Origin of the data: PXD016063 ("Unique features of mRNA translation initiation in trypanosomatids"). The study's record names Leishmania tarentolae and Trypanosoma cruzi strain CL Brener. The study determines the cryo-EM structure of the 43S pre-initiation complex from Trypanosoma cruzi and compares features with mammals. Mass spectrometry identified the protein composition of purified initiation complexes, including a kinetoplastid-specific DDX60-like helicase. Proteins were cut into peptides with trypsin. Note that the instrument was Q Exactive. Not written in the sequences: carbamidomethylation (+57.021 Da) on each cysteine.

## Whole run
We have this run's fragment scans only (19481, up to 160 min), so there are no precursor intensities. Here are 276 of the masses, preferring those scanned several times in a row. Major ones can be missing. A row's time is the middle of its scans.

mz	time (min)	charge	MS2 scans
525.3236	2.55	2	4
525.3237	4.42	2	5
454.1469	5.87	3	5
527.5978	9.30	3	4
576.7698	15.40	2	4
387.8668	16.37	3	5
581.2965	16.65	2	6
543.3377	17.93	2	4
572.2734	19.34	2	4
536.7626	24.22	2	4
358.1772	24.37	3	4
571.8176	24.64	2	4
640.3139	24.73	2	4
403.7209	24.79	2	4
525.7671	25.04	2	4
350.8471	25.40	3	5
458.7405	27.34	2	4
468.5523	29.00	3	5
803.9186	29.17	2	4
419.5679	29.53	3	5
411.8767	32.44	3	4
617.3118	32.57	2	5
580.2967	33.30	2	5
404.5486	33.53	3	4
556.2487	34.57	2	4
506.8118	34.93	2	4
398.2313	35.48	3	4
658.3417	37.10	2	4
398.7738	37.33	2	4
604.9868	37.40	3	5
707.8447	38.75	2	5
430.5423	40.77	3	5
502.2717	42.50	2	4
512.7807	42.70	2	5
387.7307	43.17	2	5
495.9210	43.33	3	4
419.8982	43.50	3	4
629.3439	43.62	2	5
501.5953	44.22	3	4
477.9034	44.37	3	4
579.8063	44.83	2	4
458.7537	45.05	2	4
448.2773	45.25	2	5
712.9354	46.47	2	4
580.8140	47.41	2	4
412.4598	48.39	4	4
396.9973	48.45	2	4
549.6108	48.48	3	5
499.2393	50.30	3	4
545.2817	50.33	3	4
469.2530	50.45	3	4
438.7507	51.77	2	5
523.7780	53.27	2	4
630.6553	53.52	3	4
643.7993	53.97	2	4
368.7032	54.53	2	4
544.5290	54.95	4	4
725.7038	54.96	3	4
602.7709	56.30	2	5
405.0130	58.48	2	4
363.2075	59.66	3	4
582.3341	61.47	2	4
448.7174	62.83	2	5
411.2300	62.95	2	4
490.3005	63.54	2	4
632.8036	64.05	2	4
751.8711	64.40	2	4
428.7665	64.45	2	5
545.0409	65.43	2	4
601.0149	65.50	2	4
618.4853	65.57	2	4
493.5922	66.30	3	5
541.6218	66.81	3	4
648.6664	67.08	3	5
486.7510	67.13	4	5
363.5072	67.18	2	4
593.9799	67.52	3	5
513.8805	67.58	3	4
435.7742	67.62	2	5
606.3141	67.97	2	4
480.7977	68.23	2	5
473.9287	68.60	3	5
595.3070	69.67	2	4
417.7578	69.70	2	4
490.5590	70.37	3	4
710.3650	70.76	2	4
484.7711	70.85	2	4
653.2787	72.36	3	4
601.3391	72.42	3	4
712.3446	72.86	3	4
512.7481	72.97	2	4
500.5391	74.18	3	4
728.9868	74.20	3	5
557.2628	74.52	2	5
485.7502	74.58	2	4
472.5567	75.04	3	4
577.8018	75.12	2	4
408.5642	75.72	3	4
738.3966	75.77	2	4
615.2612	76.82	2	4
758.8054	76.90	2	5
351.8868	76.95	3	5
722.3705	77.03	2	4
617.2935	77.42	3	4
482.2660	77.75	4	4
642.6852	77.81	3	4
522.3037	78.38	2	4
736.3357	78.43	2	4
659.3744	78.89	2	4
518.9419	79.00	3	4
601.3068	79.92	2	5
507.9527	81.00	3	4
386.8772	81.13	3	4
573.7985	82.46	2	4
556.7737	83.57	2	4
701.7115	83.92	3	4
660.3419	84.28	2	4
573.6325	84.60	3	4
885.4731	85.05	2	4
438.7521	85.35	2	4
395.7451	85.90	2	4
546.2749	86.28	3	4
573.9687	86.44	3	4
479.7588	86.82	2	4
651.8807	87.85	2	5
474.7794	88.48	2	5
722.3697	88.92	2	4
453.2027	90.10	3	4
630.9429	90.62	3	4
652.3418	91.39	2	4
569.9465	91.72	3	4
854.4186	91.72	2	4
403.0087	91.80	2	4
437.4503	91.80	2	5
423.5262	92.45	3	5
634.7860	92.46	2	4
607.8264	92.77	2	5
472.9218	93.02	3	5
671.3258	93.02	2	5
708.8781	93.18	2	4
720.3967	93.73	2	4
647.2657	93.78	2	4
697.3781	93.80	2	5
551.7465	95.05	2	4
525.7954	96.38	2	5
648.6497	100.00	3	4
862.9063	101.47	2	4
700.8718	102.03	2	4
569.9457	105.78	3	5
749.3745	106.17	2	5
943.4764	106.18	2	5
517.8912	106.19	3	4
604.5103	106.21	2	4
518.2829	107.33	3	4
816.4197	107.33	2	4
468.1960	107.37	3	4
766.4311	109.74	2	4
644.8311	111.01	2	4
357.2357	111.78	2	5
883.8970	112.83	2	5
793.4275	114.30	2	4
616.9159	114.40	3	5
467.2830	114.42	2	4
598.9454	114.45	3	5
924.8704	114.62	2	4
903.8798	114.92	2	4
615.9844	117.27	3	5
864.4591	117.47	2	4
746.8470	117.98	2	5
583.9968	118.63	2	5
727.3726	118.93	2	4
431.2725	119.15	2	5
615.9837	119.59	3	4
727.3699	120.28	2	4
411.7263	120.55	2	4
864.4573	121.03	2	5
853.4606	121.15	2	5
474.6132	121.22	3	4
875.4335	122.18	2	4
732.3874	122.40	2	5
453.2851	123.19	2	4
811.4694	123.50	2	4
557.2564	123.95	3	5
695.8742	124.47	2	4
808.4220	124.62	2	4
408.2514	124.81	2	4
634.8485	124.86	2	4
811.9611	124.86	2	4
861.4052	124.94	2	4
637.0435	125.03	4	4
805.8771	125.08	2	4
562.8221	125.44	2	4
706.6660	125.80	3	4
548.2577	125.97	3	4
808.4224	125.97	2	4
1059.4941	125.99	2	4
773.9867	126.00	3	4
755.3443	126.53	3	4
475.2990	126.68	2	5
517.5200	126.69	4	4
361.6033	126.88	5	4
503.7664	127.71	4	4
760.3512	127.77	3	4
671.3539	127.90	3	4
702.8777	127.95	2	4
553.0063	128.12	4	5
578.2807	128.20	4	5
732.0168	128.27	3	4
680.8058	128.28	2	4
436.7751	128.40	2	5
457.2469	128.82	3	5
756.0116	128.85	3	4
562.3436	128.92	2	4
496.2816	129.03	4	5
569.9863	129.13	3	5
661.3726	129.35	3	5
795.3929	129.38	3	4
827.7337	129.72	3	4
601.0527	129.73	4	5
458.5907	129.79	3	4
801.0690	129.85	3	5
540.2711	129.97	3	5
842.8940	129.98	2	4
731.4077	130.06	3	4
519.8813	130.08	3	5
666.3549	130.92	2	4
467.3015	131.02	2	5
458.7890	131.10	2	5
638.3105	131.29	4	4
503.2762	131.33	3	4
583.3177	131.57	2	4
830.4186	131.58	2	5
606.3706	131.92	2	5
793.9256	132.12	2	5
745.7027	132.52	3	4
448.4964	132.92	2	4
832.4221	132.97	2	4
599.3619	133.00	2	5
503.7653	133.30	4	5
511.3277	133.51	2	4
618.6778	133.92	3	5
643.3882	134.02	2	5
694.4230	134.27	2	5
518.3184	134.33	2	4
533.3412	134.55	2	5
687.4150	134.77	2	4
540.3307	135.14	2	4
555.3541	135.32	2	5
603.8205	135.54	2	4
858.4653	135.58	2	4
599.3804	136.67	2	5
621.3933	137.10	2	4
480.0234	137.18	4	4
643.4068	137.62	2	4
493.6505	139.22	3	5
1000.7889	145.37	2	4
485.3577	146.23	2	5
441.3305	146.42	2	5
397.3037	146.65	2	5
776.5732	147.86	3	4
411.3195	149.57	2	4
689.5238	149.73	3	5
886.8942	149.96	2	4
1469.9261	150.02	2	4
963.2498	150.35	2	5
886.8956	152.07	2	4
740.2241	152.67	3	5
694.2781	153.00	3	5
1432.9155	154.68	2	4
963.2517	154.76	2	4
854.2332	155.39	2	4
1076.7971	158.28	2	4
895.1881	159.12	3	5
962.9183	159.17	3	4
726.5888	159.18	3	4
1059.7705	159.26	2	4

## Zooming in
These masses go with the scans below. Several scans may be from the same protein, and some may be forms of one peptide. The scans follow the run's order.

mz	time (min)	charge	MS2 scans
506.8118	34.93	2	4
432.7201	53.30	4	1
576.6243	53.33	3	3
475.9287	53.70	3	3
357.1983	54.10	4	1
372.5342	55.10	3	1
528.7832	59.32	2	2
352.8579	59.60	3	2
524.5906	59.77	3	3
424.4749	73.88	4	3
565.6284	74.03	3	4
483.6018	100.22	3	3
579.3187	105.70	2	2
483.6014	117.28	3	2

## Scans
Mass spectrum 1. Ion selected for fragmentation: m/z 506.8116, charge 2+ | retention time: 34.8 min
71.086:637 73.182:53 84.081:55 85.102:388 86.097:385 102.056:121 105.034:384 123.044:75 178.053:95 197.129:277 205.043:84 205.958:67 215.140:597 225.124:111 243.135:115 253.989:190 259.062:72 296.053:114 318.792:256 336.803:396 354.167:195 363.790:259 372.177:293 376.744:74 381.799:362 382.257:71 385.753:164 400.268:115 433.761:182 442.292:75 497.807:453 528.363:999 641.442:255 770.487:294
Interpretation: ELEIPKRK
Est. probability: 99%
Assigned peaks:
528.363 y4
641.442 y5
770.487 y6
385.753 y6²⁺
442.292 y7²⁺
243.135 b2
372.177 b3
433.761 b7²⁺
376.744 y6-H2O²⁺
225.124 b2-H2O
354.167 b3-H2O
102.056 a1
215.140 a2
497.807 p-H2O²⁺
382.257 internal-PKR
84.081 Imm-K-NH3
86.097 Imm-L/I

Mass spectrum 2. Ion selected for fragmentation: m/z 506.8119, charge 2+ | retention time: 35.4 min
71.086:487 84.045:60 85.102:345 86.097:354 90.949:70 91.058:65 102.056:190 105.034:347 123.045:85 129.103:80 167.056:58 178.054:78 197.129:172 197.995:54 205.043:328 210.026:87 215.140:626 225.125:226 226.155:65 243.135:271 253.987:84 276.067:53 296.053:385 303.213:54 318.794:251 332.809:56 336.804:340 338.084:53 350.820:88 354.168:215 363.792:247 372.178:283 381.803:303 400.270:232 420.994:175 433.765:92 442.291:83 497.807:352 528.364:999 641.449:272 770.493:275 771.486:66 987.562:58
Same precursor as scan 1. Shared peaks include scan 1's b2, b3, b7²⁺, y4, y5, y6 and y7²⁺.
Interpretation: ELEIPKRK
Est. probability: 99%
Assigned peaks:
303.213 y2
528.364 y4
641.449 y5
770.493 y6
442.291 y7²⁺
243.135 b2
372.178 b3
433.765 b7²⁺
129.103 y1-H2O
225.125 b2-H2O
354.168 b3-H2O
102.056 a1
215.140 a2
497.807 p-H2O²⁺
226.155 internal-PK
84.045 Imm-E-H2O
86.097 Imm-L/I

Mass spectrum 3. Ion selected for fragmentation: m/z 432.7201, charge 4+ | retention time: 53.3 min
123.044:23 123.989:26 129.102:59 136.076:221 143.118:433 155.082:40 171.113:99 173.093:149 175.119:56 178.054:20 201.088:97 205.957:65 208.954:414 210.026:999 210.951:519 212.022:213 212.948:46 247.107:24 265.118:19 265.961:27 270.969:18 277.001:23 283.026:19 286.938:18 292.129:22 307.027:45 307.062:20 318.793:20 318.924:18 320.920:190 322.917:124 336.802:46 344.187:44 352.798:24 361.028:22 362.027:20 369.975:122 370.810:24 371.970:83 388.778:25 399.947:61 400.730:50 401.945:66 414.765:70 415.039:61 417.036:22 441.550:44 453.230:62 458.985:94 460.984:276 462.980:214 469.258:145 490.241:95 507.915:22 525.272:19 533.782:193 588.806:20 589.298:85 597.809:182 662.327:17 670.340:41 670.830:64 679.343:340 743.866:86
Interpretation: GLAEYQEHINQNRR
Est. probability: 99%
Assigned peaks:
175.119 y1
344.187 y5²⁺
400.730 y6²⁺
469.258 y7²⁺
533.782 y8²⁺
597.809 y9²⁺
679.343 y10²⁺
453.230 y10³⁺
743.866 y11²⁺
171.113 b2
670.340 y5-NH3
525.272 y8-NH3²⁺
588.806 y9-H2O²⁺
589.298 y9-NH3²⁺
670.830 y10-NH3²⁺
143.118 a2
136.076 Imm-Y

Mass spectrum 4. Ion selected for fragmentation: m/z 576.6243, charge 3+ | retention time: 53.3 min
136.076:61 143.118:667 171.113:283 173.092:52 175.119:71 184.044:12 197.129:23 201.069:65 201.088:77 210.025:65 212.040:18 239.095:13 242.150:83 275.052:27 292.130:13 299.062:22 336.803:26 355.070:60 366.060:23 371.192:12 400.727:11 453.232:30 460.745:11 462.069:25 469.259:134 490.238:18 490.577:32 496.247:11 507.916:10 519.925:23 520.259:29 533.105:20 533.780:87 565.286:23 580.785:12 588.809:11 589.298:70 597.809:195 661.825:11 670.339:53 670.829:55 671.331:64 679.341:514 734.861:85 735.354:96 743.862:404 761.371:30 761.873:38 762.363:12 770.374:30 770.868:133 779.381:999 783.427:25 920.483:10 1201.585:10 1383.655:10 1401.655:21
The same neutral mass as scan 3, in a different charge state and at about the same time. Recurring here: scan 3's b2, y1, y6²⁺, y7²⁺, y8²⁺, y9²⁺, y10²⁺ and y11²⁺.
Interpretation: GLAEYQEHINQNRR
Est. probability: 99%
Assigned peaks:
175.119 y1
400.727 y6²⁺
469.259 y7²⁺
533.780 y8²⁺
597.809 y9²⁺
679.341 y10²⁺
743.862 y11²⁺
496.247 y11³⁺
779.381 y12²⁺
519.925 y12³⁺
171.113 b2
242.150 b3
371.192 b4
670.339 y5-NH3
783.427 y6-NH3
920.483 y7-NH3
460.745 y7-NH3²⁺
588.809 y9-H2O²⁺
589.298 y9-NH3²⁺
670.829 y10-NH3²⁺
734.861 y11-H2O²⁺
735.354 y11-NH3²⁺
770.374 y12-H2O²⁺
770.868 y12-NH3²⁺
143.118 a2
173.092 internal-AE-CO
201.088 internal-AE
292.130 internal-YQ
136.076 Imm-Y
520.259 y12³⁺ 13C
671.331 y10-NH3²⁺ 13C

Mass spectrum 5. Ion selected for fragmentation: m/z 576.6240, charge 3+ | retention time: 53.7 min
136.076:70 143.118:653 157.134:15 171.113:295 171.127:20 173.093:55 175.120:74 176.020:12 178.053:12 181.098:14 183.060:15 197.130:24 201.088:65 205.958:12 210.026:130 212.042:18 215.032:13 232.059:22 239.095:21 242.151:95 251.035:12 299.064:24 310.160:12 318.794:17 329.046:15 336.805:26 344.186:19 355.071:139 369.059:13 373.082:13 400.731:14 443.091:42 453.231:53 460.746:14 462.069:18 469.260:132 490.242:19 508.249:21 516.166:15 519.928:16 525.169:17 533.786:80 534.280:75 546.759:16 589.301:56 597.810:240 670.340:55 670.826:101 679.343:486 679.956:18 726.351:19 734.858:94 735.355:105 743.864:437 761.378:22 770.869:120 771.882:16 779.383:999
Same precursor as scan 4 and at about the same time. Recurring here: scan 4's y6²⁺, y7²⁺, y8²⁺, y9²⁺, y10²⁺, y11²⁺, y12²⁺ and y12³⁺.
Interpretation: GLAEYQEHINQNRR
Est. probability: 99%
Assigned peaks:
175.120 y1
344.186 y5²⁺
400.731 y6²⁺
469.260 y7²⁺
533.786 y8²⁺
597.810 y9²⁺
679.343 y10²⁺
743.864 y11²⁺
779.383 y12²⁺
519.928 y12³⁺
171.113 b2
242.151 b3
670.340 y5-NH3
460.746 y7-NH3²⁺
589.301 y9-NH3²⁺
670.826 y10-NH3²⁺
734.858 y11-H2O²⁺
735.355 y11-NH3²⁺
770.869 y12-NH3²⁺
143.118 a2
173.093 internal-AE-CO
201.088 internal-AE
136.076 Imm-Y

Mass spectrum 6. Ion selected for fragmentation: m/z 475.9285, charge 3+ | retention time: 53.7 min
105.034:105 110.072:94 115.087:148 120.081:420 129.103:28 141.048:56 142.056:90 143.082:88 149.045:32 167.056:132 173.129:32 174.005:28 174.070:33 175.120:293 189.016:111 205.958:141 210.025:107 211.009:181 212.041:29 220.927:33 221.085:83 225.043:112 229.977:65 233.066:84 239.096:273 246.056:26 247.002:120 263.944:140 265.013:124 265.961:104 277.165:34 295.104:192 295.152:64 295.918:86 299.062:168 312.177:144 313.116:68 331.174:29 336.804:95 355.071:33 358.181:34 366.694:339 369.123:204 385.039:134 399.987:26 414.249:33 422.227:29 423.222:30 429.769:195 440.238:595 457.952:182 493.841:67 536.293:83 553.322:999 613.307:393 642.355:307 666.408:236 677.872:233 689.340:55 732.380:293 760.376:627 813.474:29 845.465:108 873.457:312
Interpretation: AAARENFLIQHR
Est. probability: 99%
Assigned peaks:
175.120 y1
312.177 y2
440.238 y3
553.322 y4
277.165 y4²⁺
666.408 y5
813.474 y6
642.355 y10²⁺
677.872 y11²⁺
143.082 b2
613.307 b6
760.376 b7
873.457 b8
295.152 y2-NH3
422.227 y3-H2O
536.293 y4-NH3
115.087 a2
732.380 a7
845.465 a8
110.072 Imm-H
120.081 Imm-F

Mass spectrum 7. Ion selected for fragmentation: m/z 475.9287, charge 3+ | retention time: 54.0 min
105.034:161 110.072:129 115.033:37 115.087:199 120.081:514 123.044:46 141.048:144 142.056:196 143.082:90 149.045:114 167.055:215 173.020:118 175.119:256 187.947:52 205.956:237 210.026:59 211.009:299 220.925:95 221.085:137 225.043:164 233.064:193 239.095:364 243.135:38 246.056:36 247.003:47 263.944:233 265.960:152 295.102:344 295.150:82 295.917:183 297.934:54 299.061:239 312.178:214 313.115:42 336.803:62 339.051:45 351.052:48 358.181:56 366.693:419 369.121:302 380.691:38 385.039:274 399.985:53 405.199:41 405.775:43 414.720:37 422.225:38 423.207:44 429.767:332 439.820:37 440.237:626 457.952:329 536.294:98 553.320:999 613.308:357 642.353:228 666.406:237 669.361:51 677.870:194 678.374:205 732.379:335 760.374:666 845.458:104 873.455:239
The same precursor as scan 6 and at about the same time. Shared peaks include that scan's b8, y1, y2, y3, y4, y5, y10²⁺ and y11²⁺.
Interpretation: AAARENFLIQHR
Est. probability: 99%
Assigned peaks:
175.119 y1
312.178 y2
440.237 y3
553.320 y4
666.406 y5
642.353 y10²⁺
677.870 y11²⁺
143.082 b2
613.308 b6
760.374 b7
380.691 b7²⁺
873.455 b8
295.150 y2-NH3
422.225 y3-H2O
423.207 y3-NH3
536.294 y4-NH3
669.361 y11-NH3²⁺
115.087 a2
732.379 a7
845.458 a8
110.072 Imm-H
120.081 Imm-F
678.374 y11²⁺ 13C

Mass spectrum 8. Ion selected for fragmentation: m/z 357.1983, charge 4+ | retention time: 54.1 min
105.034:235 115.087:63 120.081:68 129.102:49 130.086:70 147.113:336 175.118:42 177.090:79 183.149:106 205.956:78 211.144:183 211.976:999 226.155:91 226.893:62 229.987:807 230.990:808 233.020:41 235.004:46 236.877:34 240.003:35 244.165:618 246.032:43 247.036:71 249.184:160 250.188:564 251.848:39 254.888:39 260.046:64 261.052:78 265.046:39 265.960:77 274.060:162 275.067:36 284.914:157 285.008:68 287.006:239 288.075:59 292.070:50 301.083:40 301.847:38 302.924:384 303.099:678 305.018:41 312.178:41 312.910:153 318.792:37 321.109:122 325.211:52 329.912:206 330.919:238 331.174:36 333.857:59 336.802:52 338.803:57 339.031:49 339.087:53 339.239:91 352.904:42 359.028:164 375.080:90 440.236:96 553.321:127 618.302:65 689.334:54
The same neutral mass as scan 7, at another charge and at about the same time. Recurring here: that scan's y1, y2, y3 and y4.
Interpretation: AAARENFLIQHR
Est. probability: 90%
Assigned peaks:
175.118 y1
312.178 y2
440.236 y3
553.321 y4
115.087 a2
120.081 Imm-F

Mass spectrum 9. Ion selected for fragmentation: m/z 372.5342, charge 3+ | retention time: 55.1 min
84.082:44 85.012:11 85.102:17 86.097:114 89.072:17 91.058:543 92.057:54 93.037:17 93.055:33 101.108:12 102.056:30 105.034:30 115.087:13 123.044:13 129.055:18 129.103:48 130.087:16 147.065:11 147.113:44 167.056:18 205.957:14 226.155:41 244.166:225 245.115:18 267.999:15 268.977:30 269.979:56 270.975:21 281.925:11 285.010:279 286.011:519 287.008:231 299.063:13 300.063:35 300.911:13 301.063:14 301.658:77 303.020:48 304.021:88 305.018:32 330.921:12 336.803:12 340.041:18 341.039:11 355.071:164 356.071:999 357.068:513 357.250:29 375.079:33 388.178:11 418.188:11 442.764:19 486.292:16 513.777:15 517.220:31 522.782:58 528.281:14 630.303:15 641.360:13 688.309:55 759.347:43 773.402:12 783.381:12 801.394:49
Interpretation: ACRELEIPK
Est. probability: 90%
Assigned peaks:
147.113 y1
244.166 y2
357.250 y3
486.292 y4
442.764 y7²⁺
522.782 y8²⁺
388.178 b3
517.220 b4
630.303 b5
759.347 b6
129.103 y1-H2O
130.087 y1-NH3
226.155 y2-H2O
513.777 y8-H2O²⁺
84.082 Imm-K-NH3
86.097 Imm-L/I
101.108 Imm-K
102.056 Imm-E

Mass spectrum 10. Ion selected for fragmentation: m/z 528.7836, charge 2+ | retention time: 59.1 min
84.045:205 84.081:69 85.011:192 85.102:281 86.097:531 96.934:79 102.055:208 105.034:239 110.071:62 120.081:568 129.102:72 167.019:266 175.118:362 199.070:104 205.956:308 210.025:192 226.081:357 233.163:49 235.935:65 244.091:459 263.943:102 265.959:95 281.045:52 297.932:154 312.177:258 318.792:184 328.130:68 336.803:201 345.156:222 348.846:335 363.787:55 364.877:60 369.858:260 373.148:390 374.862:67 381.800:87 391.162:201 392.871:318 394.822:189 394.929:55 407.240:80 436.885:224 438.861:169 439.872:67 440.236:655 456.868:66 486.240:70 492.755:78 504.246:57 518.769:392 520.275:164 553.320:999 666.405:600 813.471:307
Compared with scan 6, this peptide measures about 369.21 Da lighter. Shared peaks include that scan's y1, y2, y3, y4, y5 and y6. Moved by the same mass: scan 6's b6 to 244.091 (b2 here), b7 to 391.162 (b3 here), b8 to 504.246 (b4 here).
Interpretation: ENFLIQHR
Est. probability: 99%
Assigned peaks:
175.118 y1
312.177 y2
440.236 y3
553.320 y4
666.405 y5
813.471 y6
407.240 y6²⁺
244.091 b2
391.162 b3
504.246 b4
226.081 b2-H2O
373.148 b3-H2O
486.240 b4-H2O
102.055 a1
520.275 p-NH3²⁺
84.045 Imm-E-H2O
86.097 Imm-L/I
110.071 Imm-H
120.081 Imm-F

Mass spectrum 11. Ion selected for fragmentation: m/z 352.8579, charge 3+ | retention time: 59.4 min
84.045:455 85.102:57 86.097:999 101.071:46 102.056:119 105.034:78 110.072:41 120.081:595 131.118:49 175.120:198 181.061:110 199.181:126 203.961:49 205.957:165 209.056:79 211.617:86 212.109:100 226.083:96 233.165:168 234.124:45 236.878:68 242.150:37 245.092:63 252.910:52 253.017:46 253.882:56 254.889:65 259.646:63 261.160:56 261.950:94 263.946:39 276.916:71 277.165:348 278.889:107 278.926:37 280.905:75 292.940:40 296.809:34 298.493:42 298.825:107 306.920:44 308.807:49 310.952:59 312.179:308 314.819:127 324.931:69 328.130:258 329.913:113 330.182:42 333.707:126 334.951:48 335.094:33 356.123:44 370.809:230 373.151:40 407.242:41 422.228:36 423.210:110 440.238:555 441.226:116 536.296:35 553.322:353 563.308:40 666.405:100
The same neutral mass as scan 10, at another charge and at about the same time. The peaks in common include that scan's y1, y2, y3, y4, y5 and y6²⁺.
Interpretation: ENFLIQHR
Est. probability: 99%
Assigned peaks:
175.120 y1
312.179 y2
440.238 y3
553.322 y4
277.165 y4²⁺
666.405 y5
333.707 y5²⁺
407.242 y6²⁺
422.228 y3-H2O
423.210 y3-NH3
212.109 y3-NH3²⁺
536.296 y4-NH3
226.083 b2-H2O
373.151 b3-H2O
102.056 a1
233.165 internal-FL-CO
242.150 internal-IQ
261.160 internal-FL
84.045 Imm-E-H2O
86.097 Imm-L/I
101.071 Imm-Q
110.072 Imm-H
120.081 Imm-F

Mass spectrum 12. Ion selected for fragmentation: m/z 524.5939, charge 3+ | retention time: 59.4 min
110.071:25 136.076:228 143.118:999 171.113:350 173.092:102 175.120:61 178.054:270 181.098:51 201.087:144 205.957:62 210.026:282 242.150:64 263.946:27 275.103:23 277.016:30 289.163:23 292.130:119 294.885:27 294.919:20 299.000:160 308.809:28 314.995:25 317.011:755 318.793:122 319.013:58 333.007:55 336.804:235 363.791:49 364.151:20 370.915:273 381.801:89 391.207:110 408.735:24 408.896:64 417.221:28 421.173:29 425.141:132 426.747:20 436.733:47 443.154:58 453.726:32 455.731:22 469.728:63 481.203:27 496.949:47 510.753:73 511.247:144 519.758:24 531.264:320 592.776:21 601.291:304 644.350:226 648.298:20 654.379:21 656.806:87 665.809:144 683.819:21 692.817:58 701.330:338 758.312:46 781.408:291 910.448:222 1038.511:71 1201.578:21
Against scan 5, the neutral mass is about 156.09 Da lighter. Recurring here: that scan's b2, b3 and y1. Shifted by that mass, divided by the ion's charge: scan 5's y7²⁺ to 391.207 (y6²⁺ here), y8²⁺ to 455.731 (y7²⁺ here), y9²⁺ to 519.758 (y8²⁺ here), y10²⁺ to 601.291 (y9²⁺ here), y11²⁺ to 665.809 (y10²⁺ here).
Interpretation: GLAEYQEHINQNR
Est. probability: 90%
Assigned peaks:
175.120 y1
289.163 y2
417.221 y3
531.264 y4
644.350 y5
781.408 y6
391.207 y6²⁺
910.448 y7
455.731 y7²⁺
1038.511 y8
519.758 y8²⁺
1201.578 y9
601.291 y9²⁺
665.809 y10²⁺
701.330 y11²⁺
171.113 b2
242.150 b3
510.753 y8-H2O²⁺
511.247 y8-NH3²⁺
592.776 y9-NH3²⁺
656.806 y10-H2O²⁺
692.817 y11-NH3²⁺
143.118 a2
173.092 internal-AE-CO
201.087 internal-AE
292.130 internal-YQ
364.151 internal-AEY
421.173 internal-EYQ
110.071 Imm-H
136.076 Imm-Y

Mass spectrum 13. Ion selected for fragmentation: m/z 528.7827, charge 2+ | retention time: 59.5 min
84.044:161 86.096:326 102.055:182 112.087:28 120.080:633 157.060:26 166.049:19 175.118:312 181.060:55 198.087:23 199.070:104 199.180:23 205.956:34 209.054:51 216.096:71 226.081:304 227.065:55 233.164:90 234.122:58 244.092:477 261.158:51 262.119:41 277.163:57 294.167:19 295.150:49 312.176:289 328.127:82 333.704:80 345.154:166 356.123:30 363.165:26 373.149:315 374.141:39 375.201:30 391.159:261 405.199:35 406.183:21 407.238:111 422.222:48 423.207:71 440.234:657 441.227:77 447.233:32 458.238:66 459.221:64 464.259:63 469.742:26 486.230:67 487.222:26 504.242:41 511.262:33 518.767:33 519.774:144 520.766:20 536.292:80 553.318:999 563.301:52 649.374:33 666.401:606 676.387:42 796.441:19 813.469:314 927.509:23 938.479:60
The same neutral mass as scan 11, in a different charge state and at about the same time. Shared peaks include scan 11's y1, y2, y3, y4, y4²⁺, y5, y5²⁺ and y6²⁺.
Interpretation: ENFLIQHR
Est. probability: 99%
Assigned peaks:
175.118 y1
312.176 y2
440.234 y3
553.318 y4
277.163 y4²⁺
666.401 y5
333.704 y5²⁺
813.469 y6
407.238 y6²⁺
927.509 y7
464.259 y7²⁺
244.092 b2
391.159 b3
504.242 b4
294.167 y2-H2O
295.150 y2-NH3
422.222 y3-H2O
423.207 y3-NH3
536.292 y4-NH3
649.374 y5-NH3
796.441 y6-NH3
226.081 b2-H2O
227.065 b2-NH3
373.149 b3-H2O
486.230 b4-H2O
102.055 a1
216.096 a2
363.165 a3
519.774 p-H2O²⁺
233.164 internal-FL-CO
234.122 internal-NF-CO
261.158 internal-FL
262.119 internal-NF
375.201 internal-NFL
84.044 Imm-E-H2O
86.096 Imm-L/I
112.087 Imm-R-NH3
120.080 Imm-F

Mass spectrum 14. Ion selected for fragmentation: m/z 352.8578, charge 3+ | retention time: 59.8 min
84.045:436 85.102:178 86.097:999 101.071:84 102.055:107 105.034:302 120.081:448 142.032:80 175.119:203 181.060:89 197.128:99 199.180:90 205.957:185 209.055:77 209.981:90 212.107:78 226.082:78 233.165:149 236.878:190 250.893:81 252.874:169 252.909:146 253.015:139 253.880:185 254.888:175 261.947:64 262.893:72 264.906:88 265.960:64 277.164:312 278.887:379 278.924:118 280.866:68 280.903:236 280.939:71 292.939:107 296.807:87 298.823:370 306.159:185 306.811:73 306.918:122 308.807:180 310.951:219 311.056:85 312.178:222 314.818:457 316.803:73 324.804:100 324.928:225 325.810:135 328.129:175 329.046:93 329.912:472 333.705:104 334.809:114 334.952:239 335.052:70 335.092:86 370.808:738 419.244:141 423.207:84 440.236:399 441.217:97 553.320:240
The same precursor as scan 11 and at about the same time. Recurring here: scan 11's y1, y2, y3, y4, y4²⁺ and y5²⁺.
Interpretation: ENFLIQHR
Est. probability: 99%
Assigned peaks:
175.119 y1
312.178 y2
440.236 y3
553.320 y4
277.164 y4²⁺
333.705 y5²⁺
423.207 y3-NH3
212.107 y3-NH3²⁺
226.082 b2-H2O
102.055 a1
84.045 Imm-E-H2O
86.097 Imm-L/I
101.071 Imm-Q
120.081 Imm-F

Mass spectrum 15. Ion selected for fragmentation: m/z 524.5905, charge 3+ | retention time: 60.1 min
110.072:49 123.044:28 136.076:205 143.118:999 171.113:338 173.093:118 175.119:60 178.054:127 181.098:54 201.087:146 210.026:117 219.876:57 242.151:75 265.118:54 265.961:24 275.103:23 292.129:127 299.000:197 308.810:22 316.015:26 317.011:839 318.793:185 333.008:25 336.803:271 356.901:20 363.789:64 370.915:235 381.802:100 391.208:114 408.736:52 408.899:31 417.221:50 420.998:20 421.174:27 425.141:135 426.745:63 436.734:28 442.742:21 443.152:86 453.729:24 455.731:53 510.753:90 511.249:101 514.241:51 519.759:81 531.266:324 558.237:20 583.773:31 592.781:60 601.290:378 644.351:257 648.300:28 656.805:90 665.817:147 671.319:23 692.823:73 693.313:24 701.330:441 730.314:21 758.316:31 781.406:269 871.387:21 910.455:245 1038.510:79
The same precursor as scan 12. Recurring here: that scan's y6²⁺, y7, y7²⁺, y8, y8²⁺, y9²⁺, y10²⁺ and y11²⁺.
Interpretation: GLAEYQEHINQNR
Est. probability: 99%
Assigned peaks:
175.119 y1
417.221 y3
531.266 y4
644.351 y5
781.406 y6
391.208 y6²⁺
910.455 y7
455.731 y7²⁺
1038.510 y8
519.759 y8²⁺
601.290 y9²⁺
665.817 y10²⁺
701.330 y11²⁺
171.113 b2
242.151 b3
514.241 y4-NH3
510.753 y8-H2O²⁺
511.249 y8-NH3²⁺
592.781 y9-NH3²⁺
656.805 y10-H2O²⁺
692.823 y11-NH3²⁺
143.118 a2
173.093 internal-AE-CO
201.087 internal-AE
292.129 internal-YQ
421.174 internal-EYQ
110.072 Imm-H
136.076 Imm-Y

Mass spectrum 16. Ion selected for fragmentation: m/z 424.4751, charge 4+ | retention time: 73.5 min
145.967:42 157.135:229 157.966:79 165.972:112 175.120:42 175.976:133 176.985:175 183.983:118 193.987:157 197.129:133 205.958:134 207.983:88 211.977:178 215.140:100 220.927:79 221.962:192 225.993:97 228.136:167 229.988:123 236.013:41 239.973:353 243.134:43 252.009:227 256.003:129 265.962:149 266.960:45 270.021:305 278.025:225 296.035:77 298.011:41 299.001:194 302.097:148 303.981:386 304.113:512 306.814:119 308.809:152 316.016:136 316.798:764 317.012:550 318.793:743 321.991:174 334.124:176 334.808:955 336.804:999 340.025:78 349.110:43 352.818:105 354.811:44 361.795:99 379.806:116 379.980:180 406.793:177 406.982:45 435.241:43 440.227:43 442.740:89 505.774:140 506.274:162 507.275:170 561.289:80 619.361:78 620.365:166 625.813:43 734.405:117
Interpretation: AIELEELEQHKAER
Est. probability: 60%
Assigned peaks:
175.120 y1
505.774 y8²⁺
440.227 y7-H2O²⁺
561.289 y9-H2O²⁺
625.813 y10-H2O²⁺
157.135 a2
506.274 y8²⁺ 13C

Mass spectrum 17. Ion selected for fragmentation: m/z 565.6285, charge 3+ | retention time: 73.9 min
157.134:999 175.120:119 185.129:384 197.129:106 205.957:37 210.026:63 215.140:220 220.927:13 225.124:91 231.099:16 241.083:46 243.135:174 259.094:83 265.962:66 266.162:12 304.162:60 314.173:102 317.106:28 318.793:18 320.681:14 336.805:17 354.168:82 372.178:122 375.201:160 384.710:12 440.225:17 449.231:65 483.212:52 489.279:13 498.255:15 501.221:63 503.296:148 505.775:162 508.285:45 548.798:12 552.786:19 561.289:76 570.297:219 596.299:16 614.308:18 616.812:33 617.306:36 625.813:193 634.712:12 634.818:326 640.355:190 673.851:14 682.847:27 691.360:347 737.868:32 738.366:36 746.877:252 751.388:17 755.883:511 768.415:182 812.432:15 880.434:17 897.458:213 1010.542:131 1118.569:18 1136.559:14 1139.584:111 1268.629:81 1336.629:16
Interpretation: AIELEELEQHKAER
Est. probability: 99%
Assigned peaks:
175.120 y1
304.162 y2
375.201 y3
503.296 y4
640.355 y5
320.681 y5²⁺
768.415 y6
384.710 y6²⁺
897.458 y7
449.231 y7²⁺
1010.542 y8
505.775 y8²⁺
1139.584 y9
570.297 y9²⁺
1268.629 y10
634.818 y10²⁺
691.360 y11²⁺
755.883 y12²⁺
185.129 b2
314.173 b3
751.388 y6-NH3
880.434 y7-NH3
440.225 y7-H2O²⁺
561.289 y9-H2O²⁺
625.813 y10-H2O²⁺
682.847 y11-NH3²⁺
746.877 y12-H2O²⁺
157.134 a2
215.140 internal-IE-CO
225.124 internal-IE-H2O
231.099 internal-EE-CO
241.083 internal-EE-H2O
243.135 internal-IE
259.094 internal-EE
266.162 internal-HK
354.168 internal-ELE-H2O
372.178 internal-ELE
501.221 internal-ELEE

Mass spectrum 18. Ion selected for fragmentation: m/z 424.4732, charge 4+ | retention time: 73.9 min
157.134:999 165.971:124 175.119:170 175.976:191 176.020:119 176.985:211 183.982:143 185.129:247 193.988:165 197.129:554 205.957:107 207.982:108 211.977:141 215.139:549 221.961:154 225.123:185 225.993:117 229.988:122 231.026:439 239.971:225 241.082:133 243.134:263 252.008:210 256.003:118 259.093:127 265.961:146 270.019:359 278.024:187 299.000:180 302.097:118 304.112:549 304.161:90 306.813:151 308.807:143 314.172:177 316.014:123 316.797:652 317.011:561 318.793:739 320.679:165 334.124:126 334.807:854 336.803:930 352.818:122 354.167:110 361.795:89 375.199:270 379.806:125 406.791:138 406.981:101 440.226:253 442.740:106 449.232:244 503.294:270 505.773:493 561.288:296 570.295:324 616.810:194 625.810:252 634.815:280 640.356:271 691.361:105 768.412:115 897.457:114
The same neutral mass as scan 17, at another charge and at about the same time. Shared peaks include that scan's y5²⁺, y6, y7, y7²⁺, y8²⁺, y9²⁺, y10²⁺ and y11²⁺.
Interpretation: AIELEELEQHKAER
Est. probability: 99%
Assigned peaks:
175.119 y1
304.161 y2
375.199 y3
503.294 y4
640.356 y5
320.679 y5²⁺
768.412 y6
897.457 y7
449.232 y7²⁺
505.773 y8²⁺
570.295 y9²⁺
634.815 y10²⁺
691.361 y11²⁺
185.129 b2
314.172 b3
440.226 y7-H2O²⁺
561.288 y9-H2O²⁺
625.810 y10-H2O²⁺
157.134 a2

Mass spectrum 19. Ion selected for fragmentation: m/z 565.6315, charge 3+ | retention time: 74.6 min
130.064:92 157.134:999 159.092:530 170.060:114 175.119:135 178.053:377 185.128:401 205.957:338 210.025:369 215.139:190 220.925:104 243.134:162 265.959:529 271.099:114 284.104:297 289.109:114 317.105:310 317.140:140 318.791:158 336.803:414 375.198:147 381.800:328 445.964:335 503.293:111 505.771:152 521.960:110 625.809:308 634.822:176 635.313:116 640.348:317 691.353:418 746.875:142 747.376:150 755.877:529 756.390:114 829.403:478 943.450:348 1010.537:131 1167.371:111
Same neutral mass as scan 18, at another charge. The peaks in common include scan 18's b2, y1, y3, y4, y5, y8²⁺ and y11²⁺.
Interpretation: AIELEELEQHKAER
Est. probability: 99%
Assigned peaks:
175.119 y1
375.198 y3
503.293 y4
640.348 y5
1010.537 y8
505.771 y8²⁺
691.353 y11²⁺
755.877 y12²⁺
185.128 b2
625.809 y10-H2O²⁺
746.875 y12-H2O²⁺
157.134 a2
747.376 y12-H2O²⁺ 13C

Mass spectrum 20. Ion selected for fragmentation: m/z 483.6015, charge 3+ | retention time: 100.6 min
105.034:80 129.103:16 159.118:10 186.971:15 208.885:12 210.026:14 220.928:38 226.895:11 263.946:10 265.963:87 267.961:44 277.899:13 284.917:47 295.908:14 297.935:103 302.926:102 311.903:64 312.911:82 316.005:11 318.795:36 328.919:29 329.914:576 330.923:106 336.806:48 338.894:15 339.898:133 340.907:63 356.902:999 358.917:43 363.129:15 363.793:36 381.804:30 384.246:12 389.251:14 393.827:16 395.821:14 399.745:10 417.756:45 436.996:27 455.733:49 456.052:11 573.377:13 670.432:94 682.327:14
Interpretation: YKGFDAPPALTLR
Est. probability: 90%
Assigned peaks:
389.251 y3
573.377 y5
670.432 y6
384.246 y7²⁺
682.327 b6

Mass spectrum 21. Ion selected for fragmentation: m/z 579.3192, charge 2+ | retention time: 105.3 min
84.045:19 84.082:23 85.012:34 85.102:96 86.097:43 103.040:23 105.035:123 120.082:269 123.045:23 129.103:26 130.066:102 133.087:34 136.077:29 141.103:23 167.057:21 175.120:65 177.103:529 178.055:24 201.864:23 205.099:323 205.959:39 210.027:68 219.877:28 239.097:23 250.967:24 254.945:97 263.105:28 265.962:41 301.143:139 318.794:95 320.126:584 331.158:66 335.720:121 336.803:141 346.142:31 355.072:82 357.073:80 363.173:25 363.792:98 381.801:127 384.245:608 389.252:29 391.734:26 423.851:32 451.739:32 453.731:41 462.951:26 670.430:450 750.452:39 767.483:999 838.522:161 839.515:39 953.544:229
Against scan 20, this peptide measures about 291.16 Da lighter. The peaks in common include that scan's y3, y6 and y7²⁺.
Interpretation: GFDAPPALTLR
Est. probability: 99%
Assigned peaks:
175.120 y1
389.252 y3
670.430 y6
335.720 y6²⁺
767.483 y7
384.245 y7²⁺
838.522 y8
953.544 y9
205.099 b2
320.126 b3
750.452 y7-NH3
177.103 a2
263.105 internal-FD
86.097 Imm-L/I
120.082 Imm-F

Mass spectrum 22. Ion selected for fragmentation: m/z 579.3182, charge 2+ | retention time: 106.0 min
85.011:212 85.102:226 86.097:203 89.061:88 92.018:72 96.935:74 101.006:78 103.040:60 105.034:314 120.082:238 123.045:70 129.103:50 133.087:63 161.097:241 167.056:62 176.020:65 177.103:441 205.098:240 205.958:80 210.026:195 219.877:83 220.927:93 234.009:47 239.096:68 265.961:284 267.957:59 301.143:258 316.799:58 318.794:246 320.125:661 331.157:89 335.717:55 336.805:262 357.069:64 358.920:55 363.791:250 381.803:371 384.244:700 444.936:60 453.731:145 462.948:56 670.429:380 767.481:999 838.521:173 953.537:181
Same precursor as scan 21. The peaks in common include that scan's b2, b3, y6, y6²⁺, y7, y7²⁺, y8 and y9.
Interpretation: GFDAPPALTLR
Est. probability: 90%
Assigned peaks:
670.429 y6
335.717 y6²⁺
767.481 y7
384.244 y7²⁺
838.521 y8
953.537 y9
205.098 b2
320.125 b3
177.103 a2
86.097 Imm-L/I
120.082 Imm-F

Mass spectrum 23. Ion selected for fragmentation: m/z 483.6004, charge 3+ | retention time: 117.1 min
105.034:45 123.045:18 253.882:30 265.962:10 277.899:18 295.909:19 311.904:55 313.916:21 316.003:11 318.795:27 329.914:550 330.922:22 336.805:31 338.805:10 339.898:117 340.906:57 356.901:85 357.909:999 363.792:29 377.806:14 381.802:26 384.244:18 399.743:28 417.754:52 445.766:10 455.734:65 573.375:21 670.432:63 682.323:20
The same precursor as scan 20, but 16 min later. Shared peaks include scan 20's b6, y5, y6 and y7²⁺.
Interpretation: YKGFDAPPALTLR
Est. probability: 90%
Assigned peaks:
573.375 y5
670.432 y6
384.244 y7²⁺
682.323 b6

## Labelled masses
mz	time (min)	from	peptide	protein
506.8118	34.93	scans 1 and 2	ELEIPKRK	Eukaryotic translation initiation factor 3 subunit a (A0A7J6YG29)
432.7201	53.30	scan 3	GLAEYQEHINQNRR	Eukaryotic translation initiation factor 3 subunit a (A0A7J6YG29)
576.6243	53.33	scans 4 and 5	GLAEYQEHINQNRR	Eukaryotic translation initiation factor 3 subunit a (A0A7J6YG29)
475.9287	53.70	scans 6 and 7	AAARENFLIQHR	Eukaryotic translation initiation factor 3 subunit a (A0A7J6YG29)
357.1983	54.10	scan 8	AAARENFLIQHR	Eukaryotic translation initiation factor 3 subunit a (A0A7J6YG29)
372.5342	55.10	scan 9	ACRELEIPK	Eukaryotic translation initiation factor 3 subunit a (A0A7J6YG29)
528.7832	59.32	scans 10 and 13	ENFLIQHR	Eukaryotic translation initiation factor 3 subunit a (A0A7J6YG29)
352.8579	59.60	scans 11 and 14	ENFLIQHR	Eukaryotic translation initiation factor 3 subunit a (A0A7J6YG29)
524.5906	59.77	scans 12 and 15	GLAEYQEHINQNR	Eukaryotic translation initiation factor 3 subunit a (A0A7J6YG29)
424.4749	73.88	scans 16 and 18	AIELEELEQHKAER	Eukaryotic translation initiation factor 3 subunit a (A0A7J6YG29)
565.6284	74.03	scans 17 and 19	AIELEELEQHKAER	Eukaryotic translation initiation factor 3 subunit a (A0A7J6YG29)
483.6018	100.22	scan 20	YKGFDAPPALTLR	Eukaryotic translation initiation factor 3 subunit a (A0A7J6YG29)
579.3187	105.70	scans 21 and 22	GFDAPPALTLR	Eukaryotic translation initiation factor 3 subunit a (A0A7J6YG29)
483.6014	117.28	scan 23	YKGFDAPPALTLR	Eukaryotic translation initiation factor 3 subunit a (A0A7J6YG29)

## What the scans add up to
- Scans 1, 2, 3, 4, 5, 6, 7, 8, 9, 10, 11, 12, 13, 14, 15, 17, 18, 19, 20, 21, 22 and 23: 9 peptides of Eukaryotic translation initiation factor 3 subunit a (ECC02_001621, A0A7J6YG29, Trypanosoma cruzi). These scans cover residues 600-613, 624-636 and 673-709 of its 762 residues. Scan 16 may belong here too.